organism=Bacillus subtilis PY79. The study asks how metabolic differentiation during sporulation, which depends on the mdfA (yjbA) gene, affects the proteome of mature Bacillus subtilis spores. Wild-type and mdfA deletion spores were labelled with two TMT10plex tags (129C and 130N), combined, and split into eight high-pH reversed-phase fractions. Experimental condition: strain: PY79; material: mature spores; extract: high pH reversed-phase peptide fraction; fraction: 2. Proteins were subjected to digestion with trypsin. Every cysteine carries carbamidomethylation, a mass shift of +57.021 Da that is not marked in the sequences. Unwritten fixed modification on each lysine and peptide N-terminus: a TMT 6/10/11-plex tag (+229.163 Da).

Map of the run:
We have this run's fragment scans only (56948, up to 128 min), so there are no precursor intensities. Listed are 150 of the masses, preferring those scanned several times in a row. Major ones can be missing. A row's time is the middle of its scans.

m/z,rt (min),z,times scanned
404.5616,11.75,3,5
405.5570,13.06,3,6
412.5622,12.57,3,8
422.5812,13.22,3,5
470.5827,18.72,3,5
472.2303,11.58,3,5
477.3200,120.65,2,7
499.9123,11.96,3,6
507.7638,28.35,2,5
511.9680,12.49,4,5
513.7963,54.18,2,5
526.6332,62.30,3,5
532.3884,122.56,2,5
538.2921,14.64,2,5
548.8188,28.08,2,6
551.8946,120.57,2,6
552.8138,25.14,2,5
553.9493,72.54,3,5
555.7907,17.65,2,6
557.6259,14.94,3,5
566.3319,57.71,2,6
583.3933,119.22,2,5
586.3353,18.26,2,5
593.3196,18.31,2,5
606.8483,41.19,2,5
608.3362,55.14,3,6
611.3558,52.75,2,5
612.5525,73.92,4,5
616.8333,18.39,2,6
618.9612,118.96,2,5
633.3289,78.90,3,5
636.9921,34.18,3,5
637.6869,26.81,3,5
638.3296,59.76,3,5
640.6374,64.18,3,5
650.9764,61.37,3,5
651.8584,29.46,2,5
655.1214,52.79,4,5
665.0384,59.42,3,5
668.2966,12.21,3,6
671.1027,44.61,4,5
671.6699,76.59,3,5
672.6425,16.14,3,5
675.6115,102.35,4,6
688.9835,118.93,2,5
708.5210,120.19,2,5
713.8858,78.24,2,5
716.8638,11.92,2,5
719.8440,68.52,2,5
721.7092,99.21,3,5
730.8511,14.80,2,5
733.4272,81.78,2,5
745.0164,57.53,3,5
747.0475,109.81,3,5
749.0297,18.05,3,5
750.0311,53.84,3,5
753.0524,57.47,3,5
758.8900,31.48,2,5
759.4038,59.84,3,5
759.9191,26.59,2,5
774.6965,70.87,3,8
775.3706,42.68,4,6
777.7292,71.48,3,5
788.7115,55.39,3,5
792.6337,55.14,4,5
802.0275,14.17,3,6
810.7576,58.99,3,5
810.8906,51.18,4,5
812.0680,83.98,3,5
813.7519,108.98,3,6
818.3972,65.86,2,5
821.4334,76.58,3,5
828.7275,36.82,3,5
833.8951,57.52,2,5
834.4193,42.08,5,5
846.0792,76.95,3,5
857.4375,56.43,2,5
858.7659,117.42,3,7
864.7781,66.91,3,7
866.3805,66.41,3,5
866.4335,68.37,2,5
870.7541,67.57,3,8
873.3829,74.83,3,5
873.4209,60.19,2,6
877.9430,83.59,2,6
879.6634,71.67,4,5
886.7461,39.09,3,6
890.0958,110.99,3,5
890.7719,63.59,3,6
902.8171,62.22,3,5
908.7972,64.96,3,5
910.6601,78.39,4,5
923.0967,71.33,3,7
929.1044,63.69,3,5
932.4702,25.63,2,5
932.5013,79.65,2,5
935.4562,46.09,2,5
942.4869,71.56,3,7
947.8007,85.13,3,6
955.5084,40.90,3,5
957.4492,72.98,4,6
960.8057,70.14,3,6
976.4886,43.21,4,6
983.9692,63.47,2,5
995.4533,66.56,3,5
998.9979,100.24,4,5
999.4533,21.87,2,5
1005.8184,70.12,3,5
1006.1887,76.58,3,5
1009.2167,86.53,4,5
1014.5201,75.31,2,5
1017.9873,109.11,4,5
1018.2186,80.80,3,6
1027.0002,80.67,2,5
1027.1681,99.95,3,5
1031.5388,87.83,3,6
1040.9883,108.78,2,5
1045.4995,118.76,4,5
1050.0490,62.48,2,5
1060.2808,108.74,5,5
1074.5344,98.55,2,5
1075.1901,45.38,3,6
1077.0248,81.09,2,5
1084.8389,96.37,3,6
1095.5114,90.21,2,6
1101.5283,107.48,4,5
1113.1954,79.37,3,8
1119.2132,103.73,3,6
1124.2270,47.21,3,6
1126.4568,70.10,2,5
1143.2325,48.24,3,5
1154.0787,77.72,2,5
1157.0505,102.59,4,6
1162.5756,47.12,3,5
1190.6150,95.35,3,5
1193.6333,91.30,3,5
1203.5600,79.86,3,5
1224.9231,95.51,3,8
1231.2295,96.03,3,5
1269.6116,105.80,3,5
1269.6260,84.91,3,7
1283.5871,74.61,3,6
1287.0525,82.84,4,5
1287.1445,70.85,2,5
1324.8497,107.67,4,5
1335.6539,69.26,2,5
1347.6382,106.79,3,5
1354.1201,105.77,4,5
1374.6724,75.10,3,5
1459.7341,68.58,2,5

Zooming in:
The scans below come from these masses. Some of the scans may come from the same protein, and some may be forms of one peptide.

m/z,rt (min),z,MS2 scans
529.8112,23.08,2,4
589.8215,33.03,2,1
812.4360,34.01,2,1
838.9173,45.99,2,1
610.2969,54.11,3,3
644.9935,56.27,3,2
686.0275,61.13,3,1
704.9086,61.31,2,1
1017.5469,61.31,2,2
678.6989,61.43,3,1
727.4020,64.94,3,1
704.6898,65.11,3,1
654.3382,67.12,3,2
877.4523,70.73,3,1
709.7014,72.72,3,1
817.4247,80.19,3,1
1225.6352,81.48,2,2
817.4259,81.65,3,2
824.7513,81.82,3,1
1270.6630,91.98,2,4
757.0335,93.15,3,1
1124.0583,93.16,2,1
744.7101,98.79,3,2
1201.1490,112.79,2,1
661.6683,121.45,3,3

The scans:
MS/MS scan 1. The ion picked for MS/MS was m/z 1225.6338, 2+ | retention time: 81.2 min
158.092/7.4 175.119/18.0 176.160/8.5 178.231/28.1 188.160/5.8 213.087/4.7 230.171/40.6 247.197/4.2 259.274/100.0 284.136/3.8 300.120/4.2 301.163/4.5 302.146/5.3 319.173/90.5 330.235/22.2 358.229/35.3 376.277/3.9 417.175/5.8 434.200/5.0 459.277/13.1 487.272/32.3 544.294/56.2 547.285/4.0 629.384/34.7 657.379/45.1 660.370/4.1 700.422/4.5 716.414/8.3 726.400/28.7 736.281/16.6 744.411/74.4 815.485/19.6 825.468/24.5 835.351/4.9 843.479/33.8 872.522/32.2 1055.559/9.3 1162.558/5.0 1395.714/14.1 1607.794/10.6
Ion assignments: y1+ +R = 175.119 | y3+ +GS = 319.173 | y4+ +D = 434.200 | y5+ +L = 547.285 | y6+ +L = 660.370 | y8+ +VI = 872.522 | y13+ = 1395.714 | y15+ +PD = 1607.794 | b1+ +Q = 358.229 | b2+ +E = 487.272 | b3+ +G = 544.294 | b4+ +I = 657.379 | b5+ +S = 744.411 | b6+ +V = 843.479 | b8+ +PD = 1055.559 | y1-NH3+ = 158.092 | y3-H2O+ = 301.163 | y3-NH3+ = 302.146 | y4-NH3+ = 417.175 | b5-H2O+ = 726.400 | b6-H2O+ = 825.468 | a1+ = 330.235 | a2+ = 459.277 | a4+ = 629.384 | a5+ = 716.414 | a6+ = 815.485 | internal PD = 213.087 | internal PDS = 300.120 | intact tag = 230.171
Sequence: QEGISVPDSYTGDVILLDGSR, 0.99
Source protein: Surfactin synthase subunit 2 (srfAB, Q04747) (or a close relative)

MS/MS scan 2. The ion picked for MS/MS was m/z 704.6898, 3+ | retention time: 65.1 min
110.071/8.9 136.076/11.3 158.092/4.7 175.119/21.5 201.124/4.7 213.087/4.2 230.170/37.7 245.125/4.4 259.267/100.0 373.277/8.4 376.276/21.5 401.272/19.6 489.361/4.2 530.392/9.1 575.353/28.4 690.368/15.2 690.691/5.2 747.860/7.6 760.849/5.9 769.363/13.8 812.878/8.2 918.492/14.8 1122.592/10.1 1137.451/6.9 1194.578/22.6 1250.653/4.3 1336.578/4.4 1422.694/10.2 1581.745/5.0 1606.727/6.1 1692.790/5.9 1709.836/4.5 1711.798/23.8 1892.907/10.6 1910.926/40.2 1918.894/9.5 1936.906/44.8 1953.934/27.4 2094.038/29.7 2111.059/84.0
Ion assignments: y1+ +R = 175.119 | y1-NH3+ = 158.092 | y2-NH3+ = 245.125 | intact tag = 230.170
Sequence: M(ox)FRFTFSCVSSVRSR, 0.30; alternatively NGRFVLSCSY(ph)NEK, 0.15
The evidence is split between these peptides.

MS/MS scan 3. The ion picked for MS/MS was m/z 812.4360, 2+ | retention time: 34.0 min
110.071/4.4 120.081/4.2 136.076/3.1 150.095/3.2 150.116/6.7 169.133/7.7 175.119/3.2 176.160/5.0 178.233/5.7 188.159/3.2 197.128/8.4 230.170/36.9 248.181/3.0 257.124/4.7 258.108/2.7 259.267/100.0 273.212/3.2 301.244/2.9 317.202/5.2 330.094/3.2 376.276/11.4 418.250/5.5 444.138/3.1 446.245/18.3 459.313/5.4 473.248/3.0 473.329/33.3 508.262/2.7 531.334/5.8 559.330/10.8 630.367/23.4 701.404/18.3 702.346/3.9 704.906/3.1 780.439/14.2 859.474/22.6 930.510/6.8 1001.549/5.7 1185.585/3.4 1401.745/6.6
Ion assignments: y1+ +K = 376.276 | b1+ +S = 317.202 | b2+ +E = 446.245 | b3+ +I = 559.330 | b4+ +A = 630.367 | b5+ +A = 701.404 | y2-CH4SO+ = 459.313 | y6-CH4SO+ = 859.474 | y7-CH4SO+ = 930.510 | y8-CH4SO+ = 1001.549 | b6-H2O+ = 780.439 | a2+ = 418.250 | a3+ = 531.334 | intact tag = 230.170
Sequence: SEIAAPSSEM(ox)K, 0.99
Source protein: Alkaline phosphatase synthesis transcriptional regulatory protein PhoP (phoP, P13792)

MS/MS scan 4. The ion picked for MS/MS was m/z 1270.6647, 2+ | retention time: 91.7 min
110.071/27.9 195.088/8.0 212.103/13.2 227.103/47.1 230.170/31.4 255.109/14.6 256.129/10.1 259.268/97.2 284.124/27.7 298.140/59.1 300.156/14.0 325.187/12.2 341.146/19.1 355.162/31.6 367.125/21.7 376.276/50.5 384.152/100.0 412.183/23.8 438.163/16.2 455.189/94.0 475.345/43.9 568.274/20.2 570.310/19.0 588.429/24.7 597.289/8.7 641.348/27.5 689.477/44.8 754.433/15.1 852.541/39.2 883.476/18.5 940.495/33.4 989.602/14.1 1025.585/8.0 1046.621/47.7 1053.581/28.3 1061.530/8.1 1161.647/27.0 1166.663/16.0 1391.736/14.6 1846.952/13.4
Ion assignments: nothing assigned
Sequence: unassigned

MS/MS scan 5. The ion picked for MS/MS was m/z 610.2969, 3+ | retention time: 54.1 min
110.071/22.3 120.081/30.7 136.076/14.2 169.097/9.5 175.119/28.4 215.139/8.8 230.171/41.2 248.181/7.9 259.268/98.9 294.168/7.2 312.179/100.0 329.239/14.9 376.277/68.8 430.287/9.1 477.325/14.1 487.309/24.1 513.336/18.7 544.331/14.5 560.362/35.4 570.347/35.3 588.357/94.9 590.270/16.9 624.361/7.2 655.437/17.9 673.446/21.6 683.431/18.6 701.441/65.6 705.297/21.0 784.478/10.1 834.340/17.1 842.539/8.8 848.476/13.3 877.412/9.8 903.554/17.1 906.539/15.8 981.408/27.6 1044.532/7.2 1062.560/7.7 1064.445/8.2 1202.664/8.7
Ion assignments: y1+ +R = 175.119 | y2+ +H = 312.179 | y4+ +YD = 590.270 | y5+ +D = 705.297 | y6+ +E = 834.340 | y7+ +F = 981.408 | b1+ +V = 329.239 | b2+ +T = 430.287 | b3+ +G = 487.309 | b4+ +T = 588.357 | b5+ +L = 701.441 | b6+ +M(ox) = 848.476 | y2-H2O+ = 294.168 | y8-CH4SO+ = 1064.445 | b4-H2O+ = 570.347 | b5-H2O+ = 683.431 | b6-CH4SO+ = 784.478 | a4+ = 560.362 | a5+ = 673.446 | internal TL = 215.139 | immonium H = 110.071 | immonium F = 120.081 | immonium Y = 136.076 | intact tag = 230.171
Sequence: VTGTLM(ox)FEDYDHR, 0.99
Source protein: Putative phosphatase YhcW (yhcW, P54607)

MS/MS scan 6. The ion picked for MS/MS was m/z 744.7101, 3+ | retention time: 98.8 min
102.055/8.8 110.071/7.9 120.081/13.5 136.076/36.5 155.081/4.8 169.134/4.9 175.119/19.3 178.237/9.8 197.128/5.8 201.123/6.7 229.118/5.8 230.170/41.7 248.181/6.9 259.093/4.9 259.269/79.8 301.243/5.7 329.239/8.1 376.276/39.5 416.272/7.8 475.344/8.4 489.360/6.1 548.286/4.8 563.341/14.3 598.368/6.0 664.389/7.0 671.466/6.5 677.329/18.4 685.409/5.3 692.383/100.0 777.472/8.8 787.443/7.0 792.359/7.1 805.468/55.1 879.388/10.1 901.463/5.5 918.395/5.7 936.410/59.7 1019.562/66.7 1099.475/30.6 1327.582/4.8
Ion assignments: y1+ +R = 175.119 | y4+ +EML = 548.286 | y5+ +E = 677.329 | y6+ +D = 792.359 | y7+ +S = 879.388 | y8+ +G = 936.410 | y9+ +Y = 1099.475 | y11+ +DL = 1327.582 | b1+ +V = 329.239 | b2+ +S = 416.272 | b3+ +F = 563.341 | b4+ +E = 692.383 | b5+ +I = 805.468 | b7+ +VD = 1019.562 | y8-H2O+ = 918.395 | a1+ = 301.243 | a4+ = 664.389 | a5+ = 777.472 | internal DL-CO = 201.123 | internal DL = 229.118 | internal EE = 259.093 | immonium E = 102.055 | immonium F = 120.081 | immonium Y = 136.076 | intact tag = 230.170
Sequence: VSFEIVDLYGSDEEMLR with an M+1 precursor, 0.99
Source protein: Surfactin synthase subunit 2 (srfAB, Q04747)

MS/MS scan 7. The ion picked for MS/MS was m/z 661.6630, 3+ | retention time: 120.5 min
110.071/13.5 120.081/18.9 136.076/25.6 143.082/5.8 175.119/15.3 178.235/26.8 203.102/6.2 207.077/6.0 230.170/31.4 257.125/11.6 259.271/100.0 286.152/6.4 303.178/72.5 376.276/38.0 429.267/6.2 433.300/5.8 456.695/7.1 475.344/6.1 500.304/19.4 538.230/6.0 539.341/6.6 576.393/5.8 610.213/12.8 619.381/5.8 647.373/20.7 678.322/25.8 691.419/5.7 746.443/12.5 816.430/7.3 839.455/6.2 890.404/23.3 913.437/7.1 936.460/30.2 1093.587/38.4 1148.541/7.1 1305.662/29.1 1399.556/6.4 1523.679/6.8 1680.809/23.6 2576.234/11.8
Ion assignments: y1+ +R = 175.119 | y2+ +Q = 303.178 | y5+ +YPD = 678.322 | y7+ +PD = 890.404 | b3+ +AGA = 429.267 | b4+ +A = 500.304 | b5+ +F = 647.373 | b6+ +V = 746.443 | b9+ +PID(na) = 1093.587 | b11+ +PD = 1305.662 | b14+ +YPD = 1680.809 | y2-NH3+ = 286.152 | a5+ = 619.381 | internal AA = 143.082 | immonium F = 120.081 | immonium Y = 136.076 | intact tag = 230.170
Sequence: AGAAFVPIDPDYPDQR, carrying a sodium ion in place of a proton (+21.982 Da) at an undetermined site, 0.90
Source protein: Surfactin synthase subunit 2 (srfAB, Q04747) (or a close relative)

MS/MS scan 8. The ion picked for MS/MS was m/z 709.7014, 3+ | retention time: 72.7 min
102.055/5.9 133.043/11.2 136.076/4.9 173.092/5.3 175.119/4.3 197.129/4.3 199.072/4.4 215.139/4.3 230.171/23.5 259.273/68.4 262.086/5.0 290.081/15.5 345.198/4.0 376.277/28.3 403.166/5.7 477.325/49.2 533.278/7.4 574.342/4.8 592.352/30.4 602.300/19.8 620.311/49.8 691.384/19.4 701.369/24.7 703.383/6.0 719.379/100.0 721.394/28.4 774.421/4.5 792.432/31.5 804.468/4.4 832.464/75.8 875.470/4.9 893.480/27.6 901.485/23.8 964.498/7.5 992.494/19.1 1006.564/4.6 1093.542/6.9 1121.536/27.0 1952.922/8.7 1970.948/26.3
Ion assignments: y1+ +K = 376.277 | y2+ +T = 477.325 | y3+ +D = 592.352 | y4+ +E = 721.394 | y5+ +A = 792.432 | y6+ +T = 893.480 | y7+ +L = 1006.564 | b1+ +D = 345.198 | b3+ +TS = 533.278 | b4+ +S = 620.311 | b5+ +V = 719.379 | b6+ +L = 832.464 | b7+ +C = 992.494 | b8+ +E = 1121.536 | y3-H2O+ = 574.342 | y4-H2O+ = 703.383 | y5-H2O+ = 774.421 | y6-H2O+ = 875.470 | b4-H2O+ = 602.300 | b5-H2O+ = 701.369 | a5+ = 691.384 | a6+ = 804.468 | a7+ = 964.498 | a8+ = 1093.542 | internal TA = 173.092 | internal LT-H2O = 197.129 | internal LT = 215.139 | internal CE-CO = 262.086 | internal CE = 290.081 | internal LCE = 403.166 | immonium E = 102.055 | immonium C(cam) = 133.043 | intact tag = 230.171
Sequence: DTSSVLCELTAEDTK, 0.99
Source protein: Surfactin synthase subunit 2 (srfAB, Q04747)

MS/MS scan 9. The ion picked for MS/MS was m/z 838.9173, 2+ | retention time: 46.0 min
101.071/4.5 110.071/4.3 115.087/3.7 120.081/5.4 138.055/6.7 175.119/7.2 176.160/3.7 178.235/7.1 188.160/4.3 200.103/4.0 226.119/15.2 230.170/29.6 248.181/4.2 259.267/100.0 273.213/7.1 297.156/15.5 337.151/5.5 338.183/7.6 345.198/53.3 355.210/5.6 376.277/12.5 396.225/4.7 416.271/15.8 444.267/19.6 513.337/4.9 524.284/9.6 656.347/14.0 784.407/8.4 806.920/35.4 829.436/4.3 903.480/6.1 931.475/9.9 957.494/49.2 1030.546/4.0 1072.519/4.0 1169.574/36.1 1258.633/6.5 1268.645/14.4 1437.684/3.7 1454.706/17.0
Ion assignments: y1+ +R = 175.119 | b1+ +D = 345.198 | b2+ +V = 444.267 | b4+ +PD = 656.347 | b6+ +GA = 784.407 | b7+ +F = 931.475 | b8+ +V = 1030.546 | b11+ +GGN = 1258.633 | y3-CH4SO+ = 355.210 | y8-CH4SO+ = 829.436 | y10-CH4SO+ = 957.494 | y11-CH4SO+ = 1072.519 | y12-CH4SO+ = 1169.574 | y13-CH4SO+ = 1268.645 | a2+ = 416.271 | a7+ = 903.480 | parent-CH4SO++ = 806.920 | immonium F = 120.081 | intact tag = 230.170
Sequence: DVPDGAFVGGNPM(ox)R, 0.99
Source protein: Putative acetyltransferase YvoF (yvoF, O34993)

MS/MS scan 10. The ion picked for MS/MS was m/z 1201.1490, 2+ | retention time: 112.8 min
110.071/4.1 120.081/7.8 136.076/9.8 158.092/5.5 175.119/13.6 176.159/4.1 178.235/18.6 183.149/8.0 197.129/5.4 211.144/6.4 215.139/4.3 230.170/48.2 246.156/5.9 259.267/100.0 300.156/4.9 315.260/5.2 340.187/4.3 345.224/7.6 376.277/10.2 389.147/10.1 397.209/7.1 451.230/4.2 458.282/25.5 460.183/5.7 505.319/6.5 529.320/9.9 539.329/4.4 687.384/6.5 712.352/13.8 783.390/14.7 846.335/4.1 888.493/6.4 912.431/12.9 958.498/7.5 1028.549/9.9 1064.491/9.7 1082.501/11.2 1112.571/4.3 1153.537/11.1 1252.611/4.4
Ion assignments: y1+ +R = 175.119 | y3+ +EF = 451.230 | y7+ = 888.493 | b2+ +ID = 458.282 | b3+ +A = 529.320 | b7+ = 1028.549 | y1-NH3+ = 158.092 | a1+ = 315.260 | immonium F = 120.081 | intact tag = 230.170
Sequence: IDALQEELEEIPVIQEFR with an M+1 precursor, 0.90
Source protein: Uncharacterized protein YmcA (ymcA, O31779)

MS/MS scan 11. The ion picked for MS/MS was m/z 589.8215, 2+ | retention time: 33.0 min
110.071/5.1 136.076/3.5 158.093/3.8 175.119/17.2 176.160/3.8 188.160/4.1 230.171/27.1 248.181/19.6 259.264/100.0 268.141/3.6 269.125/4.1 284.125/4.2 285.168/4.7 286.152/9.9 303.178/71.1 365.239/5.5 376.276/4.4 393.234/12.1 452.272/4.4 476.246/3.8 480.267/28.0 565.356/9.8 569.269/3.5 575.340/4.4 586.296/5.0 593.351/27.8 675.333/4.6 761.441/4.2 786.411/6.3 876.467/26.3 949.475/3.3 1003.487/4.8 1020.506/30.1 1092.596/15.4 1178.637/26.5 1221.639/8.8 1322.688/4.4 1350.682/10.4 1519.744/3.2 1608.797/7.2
Ion assignments: y1+ +R = 175.119 | y2+ +Q = 303.178 | y5+ +PAD = 586.296 | y7+ +SL = 786.411 | b1+ +Y = 393.234 | b2+ +S = 480.267 | b3+ +L = 593.351 | b5+ +PA = 761.441 | b6+ +D = 876.467 | y1-NH3+ = 158.093 | y2-H2O+ = 285.168 | y2-NH3+ = 286.152 | y5-NH3+ = 569.269 | b3-H2O+ = 575.340 | a1+ = 365.239 | a2+ = 452.272 | a3+ = 565.356 | parent+ = 1178.637 | internal PAD = 284.125 | immonium Y = 136.076 | intact tag = 230.171
Sequence: YSLPADQR, 0.99
Source protein: Arginine repressor (argR, P17893)

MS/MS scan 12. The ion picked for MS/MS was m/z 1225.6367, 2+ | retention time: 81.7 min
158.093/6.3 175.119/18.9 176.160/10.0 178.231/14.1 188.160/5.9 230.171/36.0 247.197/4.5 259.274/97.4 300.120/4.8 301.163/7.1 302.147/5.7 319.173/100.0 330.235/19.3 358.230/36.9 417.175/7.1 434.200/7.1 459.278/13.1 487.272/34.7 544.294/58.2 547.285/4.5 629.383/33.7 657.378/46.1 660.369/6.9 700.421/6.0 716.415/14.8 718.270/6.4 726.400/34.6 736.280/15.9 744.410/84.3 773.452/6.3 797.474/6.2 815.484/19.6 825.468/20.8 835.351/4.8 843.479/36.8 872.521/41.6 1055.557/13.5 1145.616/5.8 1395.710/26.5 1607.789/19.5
Same precursor as scan 1. Recurring here: scan 1's y1+, y3+, y4+, y5+, y6+, y8+, y13+ and y15+.
Ion assignments: y1+ +R = 175.119 | y3+ +GS = 319.173 | y4+ +D = 434.200 | y5+ +L = 547.285 | y6+ +L = 660.369 | y7+ +I = 773.452 | y8+ +V = 872.521 | y11+ +TGD = 1145.616 | y13+ +SY = 1395.710 | y15+ +PD = 1607.789 | b1+ +Q = 358.230 | b2+ +E = 487.272 | b3+ +G = 544.294 | b4+ +I = 657.378 | b5+ +S = 744.410 | b6+ +V = 843.479 | b8+ +PD = 1055.557 | y1-NH3+ = 158.093 | y3-H2O+ = 301.163 | y3-NH3+ = 302.147 | y4-NH3+ = 417.175 | b5-H2O+ = 726.400 | b6-H2O+ = 825.468 | a1+ = 330.235 | a2+ = 459.278 | a4+ = 629.383 | a5+ = 716.415 | a6+ = 815.484 | internal PDS = 300.120 | intact tag = 230.171
Sequence: QEGISVPDSYTGDVILLDGSR, 0.99
Source protein: Surfactin synthase subunit 2 (srfAB, Q04747) (or a close relative)

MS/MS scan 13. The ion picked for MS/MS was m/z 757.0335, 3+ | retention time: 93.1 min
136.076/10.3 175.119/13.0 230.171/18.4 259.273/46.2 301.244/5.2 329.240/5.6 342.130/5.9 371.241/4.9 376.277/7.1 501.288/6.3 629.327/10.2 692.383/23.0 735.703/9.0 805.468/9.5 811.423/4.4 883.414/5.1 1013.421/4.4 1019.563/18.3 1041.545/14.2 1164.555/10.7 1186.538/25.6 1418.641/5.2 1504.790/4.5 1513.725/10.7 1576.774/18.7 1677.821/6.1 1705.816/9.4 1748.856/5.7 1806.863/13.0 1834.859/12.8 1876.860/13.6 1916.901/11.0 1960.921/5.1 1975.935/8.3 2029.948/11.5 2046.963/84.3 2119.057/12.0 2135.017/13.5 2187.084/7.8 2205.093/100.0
Ion assignments: y1+ +R = 175.119 | b1+ +V = 329.240 | b4+ +SFE = 692.383 | b5+ +I = 805.468 | b7+ +VD = 1019.563 | b12+ = 1576.774 | b13+ +E = 1705.816 | b14+ +E = 1834.859 | y3-CH4SO+ = 371.241 | y5-CH4SO+ = 629.327 | y10-CH4SO+ = 1186.538 | y13-CH4SO+ = 1513.725 | y16-CH4SO+ = 1876.860 | a1+ = 301.244 | a13+ = 1677.821 | a14+ = 1806.863 | parent-CH4SO+++ = 735.703 | immonium Y = 136.076 | intact tag = 230.171
Sequence: VSFEIVDLYGSDEEM(ox)LR plus a sodium ion in place of a proton (+21.982 Da), site not determined, 0.90
Source protein: Surfactin synthase subunit 2 (srfAB, Q04747)

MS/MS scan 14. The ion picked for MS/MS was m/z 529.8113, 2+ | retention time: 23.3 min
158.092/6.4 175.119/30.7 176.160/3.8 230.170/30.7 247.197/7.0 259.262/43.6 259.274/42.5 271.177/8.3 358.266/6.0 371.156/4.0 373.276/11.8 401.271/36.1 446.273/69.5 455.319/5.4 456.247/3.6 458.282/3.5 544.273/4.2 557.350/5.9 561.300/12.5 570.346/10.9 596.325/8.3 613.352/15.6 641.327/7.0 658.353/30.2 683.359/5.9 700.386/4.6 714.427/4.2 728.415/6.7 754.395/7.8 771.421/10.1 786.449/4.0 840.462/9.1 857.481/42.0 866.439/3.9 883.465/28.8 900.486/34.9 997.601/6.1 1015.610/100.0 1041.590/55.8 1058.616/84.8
Ion assignments: y1+ +R = 175.119 | y6+ = 714.427 | b2+ +DI = 458.282 | b3+ +V = 557.350 | y1-NH3+ = 158.092 | parent+ = 1058.616 | intact tag = 230.170
Sequence: DIVQQAR, 0.90
Source protein: Uncharacterized protein YmcA (ymcA, O31779)

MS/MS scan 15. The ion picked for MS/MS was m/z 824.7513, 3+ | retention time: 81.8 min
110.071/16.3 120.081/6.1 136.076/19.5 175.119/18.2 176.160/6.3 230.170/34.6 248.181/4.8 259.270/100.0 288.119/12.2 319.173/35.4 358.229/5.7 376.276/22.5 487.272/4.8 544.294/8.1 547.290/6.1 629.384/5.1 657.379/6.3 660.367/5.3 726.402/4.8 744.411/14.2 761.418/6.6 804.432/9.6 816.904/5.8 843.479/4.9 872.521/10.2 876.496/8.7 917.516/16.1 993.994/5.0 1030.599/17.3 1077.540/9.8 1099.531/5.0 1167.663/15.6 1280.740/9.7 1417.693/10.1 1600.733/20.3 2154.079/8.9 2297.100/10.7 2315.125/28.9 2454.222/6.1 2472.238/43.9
Relative to scan 12, the neutral mass is about 21.97 Da heavier. The peaks in common include that scan's b4+, b5+, b6+, y1+, y3+, y5+, y6+ and y8+. Shifted by that mass: that scan's b8+ to 1077.540.
Ion assignments: y1+ +R = 175.119 | y3+ +GS = 319.173 | y5+ +LD = 547.290 | y6+ +L = 660.367 | y8+ +VI = 872.521 | b1+ +Q = 358.229 | b2+ +E = 487.272 | b3+ +G = 544.294 | b4+ +I = 657.379 | b5+ +S = 744.411 | b6+ +V = 843.479 | b8+ +PD(na) = 1077.540 | b13+ = 1600.733 | b18+ = 2154.079 | b5-H2O+ = 726.402 | a4+ = 629.384 | parent+ = 2472.238 | immonium Y = 136.076 | intact tag = 230.170
Sequence: QEGISVPDSYTGDVILLDGSR with a sodium ion in place of a proton (+21.982 Da); the site is not settled, 0.90
Source protein: Surfactin synthase subunit 2 (srfAB, Q04747) (or a close relative)

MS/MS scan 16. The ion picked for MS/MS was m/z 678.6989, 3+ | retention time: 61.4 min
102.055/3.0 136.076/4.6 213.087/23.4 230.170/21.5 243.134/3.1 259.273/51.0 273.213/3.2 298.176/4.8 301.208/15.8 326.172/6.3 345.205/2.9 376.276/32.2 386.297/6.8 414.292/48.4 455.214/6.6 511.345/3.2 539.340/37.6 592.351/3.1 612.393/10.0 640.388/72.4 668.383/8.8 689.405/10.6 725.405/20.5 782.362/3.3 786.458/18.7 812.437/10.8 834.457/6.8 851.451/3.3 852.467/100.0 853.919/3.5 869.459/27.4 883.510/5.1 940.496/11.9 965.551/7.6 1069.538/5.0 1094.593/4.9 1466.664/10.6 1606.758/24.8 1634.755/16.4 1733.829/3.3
Ion assignments: y1+ +K = 376.276 | y2+ +Y = 539.340 | y3+ +E = 668.383 | y4+ +G = 725.405 | y5+ +S = 812.437 | y6+ +G = 869.459 | y7+ +A = 940.496 | y8+ +E = 1069.538 | b1+ +A = 301.208 | b2+ +L = 414.292 | b3+ +P = 511.345 | b4+ +E = 640.388 | b6+ +PD = 852.467 | b7+ +I = 965.551 | b8+ +E = 1094.593 | y6-H2O+ = 851.451 | b6-H2O+ = 834.457 | a1+ = 273.213 | a2+ = 386.297 | a4+ = 612.393 | internal PD = 213.087 | internal IE = 243.134 | internal PDI = 326.172 | internal EPDI = 455.214 | immonium E = 102.055 | immonium Y = 136.076 | intact tag = 230.170
Sequence: ALPEPDIEAGSGEYK, 0.99
Source protein: Surfactin synthase subunit 2 (srfAB, Q04747) (or a close relative)

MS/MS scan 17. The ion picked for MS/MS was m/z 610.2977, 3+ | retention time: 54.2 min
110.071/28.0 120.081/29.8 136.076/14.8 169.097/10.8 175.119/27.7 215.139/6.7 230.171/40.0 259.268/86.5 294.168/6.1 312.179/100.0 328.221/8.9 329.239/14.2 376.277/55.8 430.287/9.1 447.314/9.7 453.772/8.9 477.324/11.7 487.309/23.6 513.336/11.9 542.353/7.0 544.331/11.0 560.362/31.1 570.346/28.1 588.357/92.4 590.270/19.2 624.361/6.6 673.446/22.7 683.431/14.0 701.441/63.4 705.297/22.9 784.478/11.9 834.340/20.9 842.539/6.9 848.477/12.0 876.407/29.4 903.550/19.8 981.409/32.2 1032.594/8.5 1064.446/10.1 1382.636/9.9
The same precursor as scan 5 and at about the same time. The peaks in common include scan 5's b5+, b6+, y1+, y2+, y4+, y5+, y6+ and y7+.
Ion assignments: y1+ +R = 175.119 | y2+ +H = 312.179 | y4+ +YD = 590.270 | y5+ +D = 705.297 | y6+ +E = 834.340 | y7+ +F = 981.409 | b1+ +V = 329.239 | b2+ +T = 430.287 | b3+ +G = 487.309 | b4+ +T = 588.357 | b5+ +L = 701.441 | b6+ +M(ox) = 848.477 | y2-H2O+ = 294.168 | y8-CH4SO+ = 1064.446 | b4-H2O+ = 570.346 | b5-H2O+ = 683.431 | b6-CH4SO+ = 784.478 | a4+ = 560.362 | a5+ = 673.446 | internal TL = 215.139 | immonium H = 110.071 | immonium F = 120.081 | immonium Y = 136.076 | intact tag = 230.171
Sequence: VTGTLM(ox)FEDYDHR, 0.99
Source protein: Putative phosphatase YhcW (yhcW, P54607)

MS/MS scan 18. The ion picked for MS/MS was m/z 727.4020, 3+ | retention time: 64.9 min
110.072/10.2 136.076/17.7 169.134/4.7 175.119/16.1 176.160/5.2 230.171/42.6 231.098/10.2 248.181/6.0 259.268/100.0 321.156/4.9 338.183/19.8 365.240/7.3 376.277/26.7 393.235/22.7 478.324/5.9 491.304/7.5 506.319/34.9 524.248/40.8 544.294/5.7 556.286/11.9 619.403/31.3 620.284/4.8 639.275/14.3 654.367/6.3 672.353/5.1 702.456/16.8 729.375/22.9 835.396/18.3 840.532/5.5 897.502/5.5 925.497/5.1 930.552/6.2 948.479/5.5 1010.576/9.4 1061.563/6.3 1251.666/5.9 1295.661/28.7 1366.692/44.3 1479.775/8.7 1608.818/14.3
Ion assignments: y1+ +R = 175.119 | y7+ = 840.532 | b3+ +QAD = 544.294 | b4+ +Q = 672.353 | b5+ +G = 729.375 | b7+ +PV = 925.497 | a7+ = 897.502 | intact tag = 230.171
Sequence: QADQGPVEGEVILTPIQR with an M+1 precursor, 0.85
Source protein: Surfactin synthase subunit 2 (srfAB, Q04747) (or a close relative)

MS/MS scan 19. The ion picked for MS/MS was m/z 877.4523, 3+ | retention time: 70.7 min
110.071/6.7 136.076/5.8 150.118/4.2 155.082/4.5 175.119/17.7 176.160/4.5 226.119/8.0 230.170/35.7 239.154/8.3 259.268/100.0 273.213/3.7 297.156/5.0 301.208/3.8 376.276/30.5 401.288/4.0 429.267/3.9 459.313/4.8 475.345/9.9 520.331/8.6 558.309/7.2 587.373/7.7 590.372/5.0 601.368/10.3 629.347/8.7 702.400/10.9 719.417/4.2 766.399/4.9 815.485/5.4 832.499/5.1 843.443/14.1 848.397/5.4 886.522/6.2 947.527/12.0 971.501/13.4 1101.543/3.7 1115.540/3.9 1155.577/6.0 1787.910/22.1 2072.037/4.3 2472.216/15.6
Ion assignments: y1+ +R = 175.119 | y3+ +LL = 401.288 | y5+ +AE = 601.368 | y16+ = 1787.910 | y20++ = 1101.543 | b1+ +A = 301.208 | b2+ +Q = 429.267 | b3+ +E = 558.309 | b4+ +A = 629.347 | b6+ +VD = 843.443 | b8+ +AG = 971.501 | b19++ = 1115.540 | y10-NH3+ = 1155.577 | a1+ = 273.213 | intact tag = 230.170
Sequence: AQEAVDAGITCLGENRDAELLR, 0.90
Source protein: Pyridoxal phosphate homeostasis protein (ylmE, O31727)

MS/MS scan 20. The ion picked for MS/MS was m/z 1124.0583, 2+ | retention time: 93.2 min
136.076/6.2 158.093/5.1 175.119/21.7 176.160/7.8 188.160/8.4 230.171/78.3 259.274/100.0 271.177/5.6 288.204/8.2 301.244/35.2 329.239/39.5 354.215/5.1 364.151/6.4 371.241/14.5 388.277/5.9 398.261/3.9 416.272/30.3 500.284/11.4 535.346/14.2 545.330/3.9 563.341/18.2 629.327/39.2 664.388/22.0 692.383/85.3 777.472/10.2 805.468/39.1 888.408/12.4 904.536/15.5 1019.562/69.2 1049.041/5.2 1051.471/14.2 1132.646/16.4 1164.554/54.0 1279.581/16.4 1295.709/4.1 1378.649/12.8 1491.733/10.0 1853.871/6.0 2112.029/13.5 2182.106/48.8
Relative to scan 13, the neutral mass is about 21.98 Da lighter. Recurring here: that scan's b1+, b4+, b5+, b7+ and y1+.
Ion assignments: y1+ +R = 175.119 | y2+ +L = 288.204 | b1+ +V = 329.239 | b2+ +S = 416.272 | b3+ +F = 563.341 | b4+ +E = 692.383 | b5+ +I = 805.468 | b6+ +V = 904.536 | b7+ +D = 1019.562 | b8+ +L = 1132.646 | b9+ +Y = 1295.709 | y1-NH3+ = 158.093 | y2-NH3+ = 271.177 | y3-CH4SO+ = 371.241 | y4-CH4SO+ = 500.284 | y5-CH4SO+ = 629.327 | y8-CH4SO+ = 888.408 | y9-CH4SO+ = 1051.471 | y10-CH4SO+ = 1164.554 | y11-CH4SO+ = 1279.581 | y12-CH4SO+ = 1378.649 | y13-CH4SO+ = 1491.733 | b2-H2O+ = 398.261 | b3-H2O+ = 545.330 | a1+ = 301.244 | a2+ = 388.277 | a3+ = 535.346 | a4+ = 664.388 | a5+ = 777.472 | internal SFE = 364.151 | immonium Y = 136.076 | intact tag = 230.171
Sequence: VSFEIVDLYGSDEEM(ox)LR, 0.99
Source protein: Surfactin synthase subunit 2 (srfAB, Q04747)

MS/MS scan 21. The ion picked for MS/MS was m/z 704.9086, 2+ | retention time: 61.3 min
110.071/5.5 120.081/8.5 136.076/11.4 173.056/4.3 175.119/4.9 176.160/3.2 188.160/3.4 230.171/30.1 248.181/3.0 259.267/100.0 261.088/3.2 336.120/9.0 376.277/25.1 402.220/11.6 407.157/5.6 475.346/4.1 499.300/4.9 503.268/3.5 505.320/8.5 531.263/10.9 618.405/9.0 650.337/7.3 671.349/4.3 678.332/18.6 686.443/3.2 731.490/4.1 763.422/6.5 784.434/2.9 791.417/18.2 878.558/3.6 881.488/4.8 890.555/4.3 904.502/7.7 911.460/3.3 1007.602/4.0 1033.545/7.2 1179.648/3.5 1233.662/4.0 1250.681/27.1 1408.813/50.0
Ion assignments: y1+ +K = 376.277 | y2+ +E = 505.320 | y3+ +I = 618.405 | y4+ +I = 731.490 | y5+ +F = 878.558 | y6+ +E = 1007.602 | b2+ +GD = 402.220 | b3+ +E = 531.263 | b4+ +F = 678.332 | b5+ +I = 791.417 | b6+ +I = 904.502 | b7+ +E = 1033.545 | a3+ = 503.268 | a4+ = 650.337 | a5+ = 763.422 | parent+ = 1408.813 | immonium F = 120.081 | intact tag = 230.171
Sequence: GDEFIIEK, 0.99
Source protein: GTPase Era (era, P42182)

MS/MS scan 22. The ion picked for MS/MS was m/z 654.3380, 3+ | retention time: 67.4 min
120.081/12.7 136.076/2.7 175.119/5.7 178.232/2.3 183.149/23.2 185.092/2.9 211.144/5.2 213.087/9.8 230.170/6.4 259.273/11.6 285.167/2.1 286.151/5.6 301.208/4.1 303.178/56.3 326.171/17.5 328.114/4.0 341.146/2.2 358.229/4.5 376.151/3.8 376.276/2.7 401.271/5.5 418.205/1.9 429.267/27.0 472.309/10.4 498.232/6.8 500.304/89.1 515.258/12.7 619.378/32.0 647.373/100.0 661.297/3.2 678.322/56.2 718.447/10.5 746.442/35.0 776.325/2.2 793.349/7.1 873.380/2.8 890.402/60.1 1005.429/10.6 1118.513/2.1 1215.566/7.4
Compared with scan 7, the neutral mass is about 21.97 Da lighter. Shared peaks include scan 7's b3+, b4+, b5+, b6+, y1+, y2+, y5+ and y7+.
Ion assignments: y1+ +R = 175.119 | y2+ +Q = 303.178 | y3+ +D = 418.205 | y4+ +P = 515.258 | y5+ +Y = 678.322 | y6+ +D = 793.349 | y7+ +P = 890.402 | y8+ +D = 1005.429 | y9+ +I = 1118.513 | y10+ +P = 1215.566 | b1+ +A = 301.208 | b2+ +G = 358.229 | b3+ +A = 429.267 | b4+ +A = 500.304 | b5+ +F = 647.373 | b6+ +V = 746.442 | y2-H2O+ = 285.167 | y2-NH3+ = 286.151 | y4-NH3+ = 498.232 | y5-NH3+ = 661.297 | y6-NH3+ = 776.325 | y7-NH3+ = 873.380 | a3+ = 401.271 | a4+ = 472.309 | a5+ = 619.378 | a6+ = 718.447 | internal PI-CO = 183.149 | internal DP-CO = 185.092 | internal PI = 211.144 | internal DP = 213.087 | internal PID = 326.171 | internal DPD = 328.114 | internal PDQ = 341.146 | internal PDY = 376.151 | immonium F = 120.081 | immonium Y = 136.076 | intact tag = 230.170
Sequence: AGAAFVPIDPDYPDQR, 0.99
Source protein: Surfactin synthase subunit 2 (srfAB, Q04747) (or a close relative)

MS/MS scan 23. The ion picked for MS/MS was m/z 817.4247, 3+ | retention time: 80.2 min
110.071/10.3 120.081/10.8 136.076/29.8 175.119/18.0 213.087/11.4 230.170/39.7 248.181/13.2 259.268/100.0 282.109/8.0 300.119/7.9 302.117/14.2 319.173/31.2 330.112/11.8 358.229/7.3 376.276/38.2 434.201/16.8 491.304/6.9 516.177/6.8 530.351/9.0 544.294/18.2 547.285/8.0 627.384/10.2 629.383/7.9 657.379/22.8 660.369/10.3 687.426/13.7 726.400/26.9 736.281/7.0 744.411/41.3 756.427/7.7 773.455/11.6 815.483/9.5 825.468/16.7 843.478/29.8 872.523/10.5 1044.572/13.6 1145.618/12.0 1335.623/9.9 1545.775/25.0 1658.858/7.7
Same neutral mass as scan 1, at another charge. Shared peaks include that scan's b5+, b6+, y1+, y3+, y4+, y5+, y6+ and y8+.
Ion assignments: y1+ +R = 175.119 | y3+ +GS = 319.173 | y4+ +D = 434.201 | y5+ +L = 547.285 | y6+ +L = 660.369 | y7+ +I = 773.455 | y8+ +V = 872.523 | y10+ +GD = 1044.572 | y11+ +T = 1145.618 | b1+ +Q = 358.229 | b3+ +EG = 544.294 | b4+ +I = 657.379 | b5+ +S = 744.411 | b6+ +V = 843.478 | y7-NH3+ = 756.427 | b5-H2O+ = 726.400 | b6-H2O+ = 825.468 | a4+ = 629.383 | a6+ = 815.483 | internal PD = 213.087 | internal PDS-H2O = 282.109 | internal PDS = 300.119 | immonium Y = 136.076 | intact tag = 230.170
Sequence: QEGISVPDSYTGDVILLDGSR, 0.99
Source protein: Surfactin synthase subunit 2 (srfAB, Q04747) (or a close relative)

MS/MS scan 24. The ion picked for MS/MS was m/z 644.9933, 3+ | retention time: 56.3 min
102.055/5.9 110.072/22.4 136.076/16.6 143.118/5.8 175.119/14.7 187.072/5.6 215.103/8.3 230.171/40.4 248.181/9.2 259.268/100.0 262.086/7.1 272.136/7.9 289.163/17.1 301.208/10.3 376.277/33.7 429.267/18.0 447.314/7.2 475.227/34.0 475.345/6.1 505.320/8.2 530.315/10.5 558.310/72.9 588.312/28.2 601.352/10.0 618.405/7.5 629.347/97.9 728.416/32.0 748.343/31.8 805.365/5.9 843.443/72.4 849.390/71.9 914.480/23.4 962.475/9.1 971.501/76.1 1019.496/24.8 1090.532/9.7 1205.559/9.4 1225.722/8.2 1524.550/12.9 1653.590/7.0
Relative to scan 19, the neutral mass is about 697.38 Da lighter. Recurring here: scan 19's b1+, b2+, b3+, b4+, b6+, b8+ and y1+. Shifted by that mass: that scan's y16+ to 1090.532 (y10+ here).
Ion assignments: y1+ +R = 175.119 | y2+ +N = 289.163 | y4+ +GE = 475.227 | y5+ +L = 588.312 | y6+ +C = 748.343 | y7+ +T = 849.390 | y8+ +I = 962.475 | y9+ +G = 1019.496 | y10+ +A = 1090.532 | y11+ +D = 1205.559 | b1+ +A = 301.208 | b2+ +Q = 429.267 | b3+ +E = 558.310 | b4+ +A = 629.347 | b5+ +V = 728.416 | b6+ +D = 843.443 | b7+ +A = 914.480 | b8+ +G = 971.501 | y2-NH3+ = 272.136 | a3+ = 530.315 | a4+ = 601.352 | internal DA = 187.072 | internal VD = 215.103 | internal TC = 262.086 | immonium E = 102.055 | intact tag = 230.171
Sequence: AQEAVDAGITCLGENR, 0.99
Source protein: Pyridoxal phosphate homeostasis protein (ylmE, O31727)

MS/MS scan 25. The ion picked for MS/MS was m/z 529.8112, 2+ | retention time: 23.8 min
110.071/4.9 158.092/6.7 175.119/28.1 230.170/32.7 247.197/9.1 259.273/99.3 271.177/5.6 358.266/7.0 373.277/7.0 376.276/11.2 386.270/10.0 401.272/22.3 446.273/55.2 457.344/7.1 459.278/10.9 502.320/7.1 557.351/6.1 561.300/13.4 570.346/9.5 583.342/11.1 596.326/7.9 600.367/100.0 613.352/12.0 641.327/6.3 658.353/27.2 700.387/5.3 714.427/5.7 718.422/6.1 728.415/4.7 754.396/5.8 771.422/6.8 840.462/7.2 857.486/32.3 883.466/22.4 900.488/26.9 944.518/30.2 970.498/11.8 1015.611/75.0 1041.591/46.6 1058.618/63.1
The same precursor as scan 14. Shared peaks include that scan's b3+, y1+ and y6+.
Ion assignments: y1+ +R = 175.119 | y6+ = 714.427 | b3+ +DIV = 557.351 | y1-NH3+ = 158.092 | parent+ = 1058.618 | intact tag = 230.170
Sequence: DIVQQAR, 0.90
Source protein: Uncharacterized protein YmcA (ymcA, O31779)

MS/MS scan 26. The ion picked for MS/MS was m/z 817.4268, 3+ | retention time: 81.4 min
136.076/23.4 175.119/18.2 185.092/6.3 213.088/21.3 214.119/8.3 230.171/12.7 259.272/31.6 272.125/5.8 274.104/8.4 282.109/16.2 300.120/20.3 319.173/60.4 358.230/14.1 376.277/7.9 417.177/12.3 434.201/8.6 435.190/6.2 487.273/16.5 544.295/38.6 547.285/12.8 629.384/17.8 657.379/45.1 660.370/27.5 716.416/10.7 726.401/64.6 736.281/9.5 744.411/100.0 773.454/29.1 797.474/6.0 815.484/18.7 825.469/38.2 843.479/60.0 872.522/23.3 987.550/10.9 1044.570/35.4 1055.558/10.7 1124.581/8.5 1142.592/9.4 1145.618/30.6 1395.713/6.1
The same neutral mass as scan 12, in a different charge state and at about the same time. Shared peaks include scan 12's y3+, y4+, y5+, y6+, y7+, y8+, y11+ and y13+.
Ion assignments: y1+ +R = 175.119 | y3+ +GS = 319.173 | y4+ +D = 434.201 | y5+ +L = 547.285 | y6+ +L = 660.370 | y7+ +I = 773.454 | y8+ +V = 872.522 | y9+ +D = 987.550 | y10+ +G = 1044.570 | y11+ +T = 1145.618 | y13+ +SY = 1395.713 | b1+ +Q = 358.230 | b2+ +E = 487.273 | b3+ +G = 544.295 | b4+ +I = 657.379 | b5+ +S = 744.411 | b6+ +V = 843.479 | b8+ +PD = 1055.558 | b9+ +S = 1142.592 | y4-NH3+ = 417.177 | b5-H2O+ = 726.401 | b6-H2O+ = 825.469 | b9-H2O+ = 1124.581 | a4+ = 629.384 | a5+ = 716.416 | a6+ = 815.484 | internal PD-CO = 185.092 | internal PD = 213.088 | internal GDV = 272.125 | internal TGD = 274.104 | internal PDS-H2O = 282.109 | internal PDS = 300.120 | immonium Y = 136.076 | intact tag = 230.171
Sequence: QEGISVPDSYTGDVILLDGSR, 0.99
Source protein: Surfactin synthase subunit 2 (srfAB, Q04747) (or a close relative)

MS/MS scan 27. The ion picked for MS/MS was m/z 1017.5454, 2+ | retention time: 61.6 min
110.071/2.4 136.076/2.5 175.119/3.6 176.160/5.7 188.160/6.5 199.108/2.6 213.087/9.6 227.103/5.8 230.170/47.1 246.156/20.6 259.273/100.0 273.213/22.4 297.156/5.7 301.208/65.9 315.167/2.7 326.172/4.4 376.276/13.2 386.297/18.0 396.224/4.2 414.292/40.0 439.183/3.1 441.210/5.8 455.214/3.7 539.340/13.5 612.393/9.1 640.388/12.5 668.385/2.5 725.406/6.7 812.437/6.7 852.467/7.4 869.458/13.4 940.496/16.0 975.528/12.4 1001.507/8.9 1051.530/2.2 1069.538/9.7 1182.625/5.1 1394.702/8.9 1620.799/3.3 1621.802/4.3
Same neutral mass as scan 16, in a different charge state and at about the same time. The peaks in common include that scan's y1+, y2+, y3+, y4+, y5+, y6+, y7+ and y8+.
Ion assignments: y1+ +K = 376.276 | y2+ +Y = 539.340 | y3+ +E = 668.385 | y4+ +G = 725.406 | y5+ +S = 812.437 | y6+ +G = 869.458 | y7+ +A = 940.496 | y8+ +E = 1069.538 | y9+ +I = 1182.625 | y11+ +PD = 1394.702 | y13+ +PE = 1620.799 | b1+ +A = 301.208 | b2+ +L = 414.292 | b4+ +PE = 640.388 | b6+ +PD = 852.467 | y8-H2O+ = 1051.530 | a1+ = 273.213 | a2+ = 386.297 | a4+ = 612.393 | internal PE-CO = 199.108 | internal PD = 213.087 | internal PE = 227.103 | internal PDI = 326.172 | internal PEPD = 439.183 | internal EPDI = 455.214 | immonium Y = 136.076 | intact tag = 230.170 | y13+ M+1 = 1621.802
Sequence: ALPEPDIEAGSGEYK, 0.99
Source protein: Surfactin synthase subunit 2 (srfAB, Q04747) (or a close relative)

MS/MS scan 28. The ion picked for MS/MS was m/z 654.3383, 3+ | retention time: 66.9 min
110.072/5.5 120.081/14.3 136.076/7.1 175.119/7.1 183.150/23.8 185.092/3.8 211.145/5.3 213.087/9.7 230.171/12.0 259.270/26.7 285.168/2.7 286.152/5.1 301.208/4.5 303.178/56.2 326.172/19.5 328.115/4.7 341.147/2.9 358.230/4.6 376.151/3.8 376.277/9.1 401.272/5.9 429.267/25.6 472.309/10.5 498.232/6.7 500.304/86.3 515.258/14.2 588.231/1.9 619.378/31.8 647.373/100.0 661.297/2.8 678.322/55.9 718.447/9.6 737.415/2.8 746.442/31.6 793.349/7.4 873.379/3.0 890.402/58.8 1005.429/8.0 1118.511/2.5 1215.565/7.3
The same precursor as scan 22. Shared peaks include scan 22's y2+, y4+, y5+, y6+, y7+, y8+, y9+ and y10+.
Ion assignments: y1+ +R = 175.119 | y2+ +Q = 303.178 | y4+ +PD = 515.258 | y5+ +Y = 678.322 | y6+ +D = 793.349 | y7+ +P = 890.402 | y8+ +D = 1005.429 | y9+ +I = 1118.511 | y10+ +P = 1215.565 | b1+ +A = 301.208 | b2+ +G = 358.230 | b3+ +A = 429.267 | b4+ +A = 500.304 | b5+ +F = 647.373 | b6+ +V = 746.442 | y2-H2O+ = 285.168 | y2-NH3+ = 286.152 | y4-NH3+ = 498.232 | y5-NH3+ = 661.297 | y7-NH3+ = 873.379 | a3+ = 401.272 | a4+ = 472.309 | a5+ = 619.378 | a6+ = 718.447 | internal PI-CO = 183.150 | internal DP-CO = 185.092 | internal PI = 211.145 | internal DP = 213.087 | internal PID = 326.172 | internal DPD = 328.115 | internal PDQ = 341.147 | internal PDY = 376.151 | internal PDYPD = 588.231 | immonium F = 120.081 | immonium Y = 136.076 | intact tag = 230.171
Sequence: AGAAFVPIDPDYPDQR, 0.99
Source protein: Surfactin synthase subunit 2 (srfAB, Q04747) (or a close relative)

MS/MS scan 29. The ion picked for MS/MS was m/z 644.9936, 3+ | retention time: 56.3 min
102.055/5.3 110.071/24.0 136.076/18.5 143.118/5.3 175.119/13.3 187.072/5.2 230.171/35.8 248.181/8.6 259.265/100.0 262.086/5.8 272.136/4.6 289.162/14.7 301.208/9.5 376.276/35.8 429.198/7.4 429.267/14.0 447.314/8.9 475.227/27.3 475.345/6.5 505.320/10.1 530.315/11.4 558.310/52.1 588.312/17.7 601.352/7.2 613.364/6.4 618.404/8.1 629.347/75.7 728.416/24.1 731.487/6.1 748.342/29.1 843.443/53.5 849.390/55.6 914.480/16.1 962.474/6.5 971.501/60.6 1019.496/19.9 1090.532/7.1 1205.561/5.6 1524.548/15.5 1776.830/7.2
Same precursor as scan 24 and at about the same time. Recurring here: scan 24's y4+, y5+, y6+, y7+, y8+, y9+, y10+ and y11+.
Ion assignments: y1+ +R = 175.119 | y2+ +N = 289.162 | y4+ +GE = 475.227 | y5+ +L = 588.312 | y6+ +C = 748.342 | y7+ +T = 849.390 | y8+ +I = 962.474 | y9+ +G = 1019.496 | y10+ +A = 1090.532 | y11+ +D = 1205.561 | b1+ +A = 301.208 | b2+ +Q = 429.267 | b3+ +E = 558.310 | b4+ +A = 629.347 | b5+ +V = 728.416 | b6+ +D = 843.443 | b7+ +A = 914.480 | b8+ +G = 971.501 | y2-NH3+ = 272.136 | a3+ = 530.315 | a4+ = 601.352 | internal DA = 187.072 | internal TC = 262.086 | immonium E = 102.055 | intact tag = 230.171
Sequence: AQEAVDAGITCLGENR, 0.99
Source protein: Pyridoxal phosphate homeostasis protein (ylmE, O31727)

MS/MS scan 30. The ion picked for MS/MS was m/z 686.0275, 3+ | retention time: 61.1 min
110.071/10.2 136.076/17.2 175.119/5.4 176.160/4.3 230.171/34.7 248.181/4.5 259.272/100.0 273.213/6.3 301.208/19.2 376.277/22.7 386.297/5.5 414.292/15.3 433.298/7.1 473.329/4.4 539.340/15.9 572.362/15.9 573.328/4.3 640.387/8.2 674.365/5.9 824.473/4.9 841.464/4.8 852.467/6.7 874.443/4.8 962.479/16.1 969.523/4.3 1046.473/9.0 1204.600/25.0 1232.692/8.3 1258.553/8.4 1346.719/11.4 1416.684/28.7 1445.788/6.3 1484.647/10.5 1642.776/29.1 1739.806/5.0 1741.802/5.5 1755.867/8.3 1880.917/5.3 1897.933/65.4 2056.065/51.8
Ion assignments: y1+ +K = 376.277 | y2+ +Y = 539.340 | y9+ = 1204.600 | y11+ +PD = 1416.684 | y13+ +PE = 1642.776 | y14+ +L = 1755.867 | b1+ +A = 301.208 | b2+ +L = 414.292 | b4+ +PE = 640.387 | b6+ +PD = 852.467 | a1+ = 273.213 | a2+ = 386.297 | a6+ = 824.473 | parent+ = 2056.065 | immonium Y = 136.076 | intact tag = 230.171
Sequence: ALPEPDIEAGSGEYK and a sodium ion in place of a proton (+21.982 Da), position not fixed by the fragments, 0.40
Source protein: Surfactin synthase subunit 2 (srfAB, Q04747) (or a close relative), if the peptide is right

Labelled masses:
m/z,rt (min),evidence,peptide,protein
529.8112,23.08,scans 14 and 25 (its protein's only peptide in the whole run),DIVQQAR,ymcA (rests on one peptide)
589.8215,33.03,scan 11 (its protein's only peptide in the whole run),YSLPADQR,argR (rests on one peptide)
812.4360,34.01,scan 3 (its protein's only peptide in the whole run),SEIAAPSSEM(ox)K,phoP (rests on one peptide)
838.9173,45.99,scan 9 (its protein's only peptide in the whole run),DVPDGAFVGGNPM(ox)R,yvoF (rests on one peptide)
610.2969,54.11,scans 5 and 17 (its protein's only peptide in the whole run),VTGTLM(ox)FEDYDHR,yhcW (rests on one peptide)
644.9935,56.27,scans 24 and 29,AQEAVDAGITCLGENR,ylmE
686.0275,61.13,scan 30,ALPEPDIEAGSGEYK with a sodium ion in place of a proton (+21.982 Da) (unlocalised) (only a guess),"srfAB (or a close relative), if the peptide is right"
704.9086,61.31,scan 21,GDEFIIEK,era
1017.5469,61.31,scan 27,ALPEPDIEAGSGEYK,srfAB (or a close relative)
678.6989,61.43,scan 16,ALPEPDIEAGSGEYK,srfAB (or a close relative)
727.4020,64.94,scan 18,QADQGPVEGEVILTPIQR with an M+1 precursor,srfAB (or a close relative)
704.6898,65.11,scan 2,M(ox)FRFTFSCVSSVRSR (only a guess),-
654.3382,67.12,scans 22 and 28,AGAAFVPIDPDYPDQR,srfAB (or a close relative)
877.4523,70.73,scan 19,AQEAVDAGITCLGENRDAELLR,ylmE
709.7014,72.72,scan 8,DTSSVLCELTAEDTK,srfAB
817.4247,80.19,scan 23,QEGISVPDSYTGDVILLDGSR,srfAB (or a close relative)
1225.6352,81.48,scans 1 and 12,QEGISVPDSYTGDVILLDGSR,srfAB (or a close relative)
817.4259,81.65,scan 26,QEGISVPDSYTGDVILLDGSR,srfAB (or a close relative)
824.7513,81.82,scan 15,"QEGISVPDSYTGDVILLDGSR plus a sodium ion in place of a proton (+21.982 Da), site not determined",srfAB (or a close relative)
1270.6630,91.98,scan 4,not assigned,-
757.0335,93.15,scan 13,"VSFEIVDLYGSDEEM(ox)LR, carrying a sodium ion in place of a proton (+21.982 Da) at an undetermined site",srfAB
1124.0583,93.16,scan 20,VSFEIVDLYGSDEEM(ox)LR,srfAB
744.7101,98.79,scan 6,VSFEIVDLYGSDEEMLR with an M+1 precursor,srfAB
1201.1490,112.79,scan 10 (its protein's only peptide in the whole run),IDALQEELEEIPVIQEFR with an M+1 precursor,ymcA (rests on one peptide)
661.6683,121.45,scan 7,AGAAFVPIDPDYPDQR + a sodium ion in place of a proton (+21.982 Da) (site open),srfAB (or a close relative)

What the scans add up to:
- Scans 1, 6, 7, 8, 12, 13, 15, 16, 18, 20, 22, 23, 26, 27 and 28: 6 peptides of Surfactin synthase subunit 2 (srfAB, Q04747). These scans cover residues 2614-2629, 2645-2665, 3019-3033, 3111-3128, 3195-3211 and 3336-3350 of its 3583 residues. 4 of the peptides could also come from a close relative. Scan 30 may belong here too.
- Scans 10, 14 and 25: 2 peptides of Uncharacterized protein YmcA (ymcA, O31779). These scans cover residues 8-14 and 75-92 of its 143 residues.
- Scans 19, 24 and 29: 2 peptides of Pyridoxal phosphate homeostasis protein (ylmE, O31727). These scans cover residues 42-63 of its 230 residues.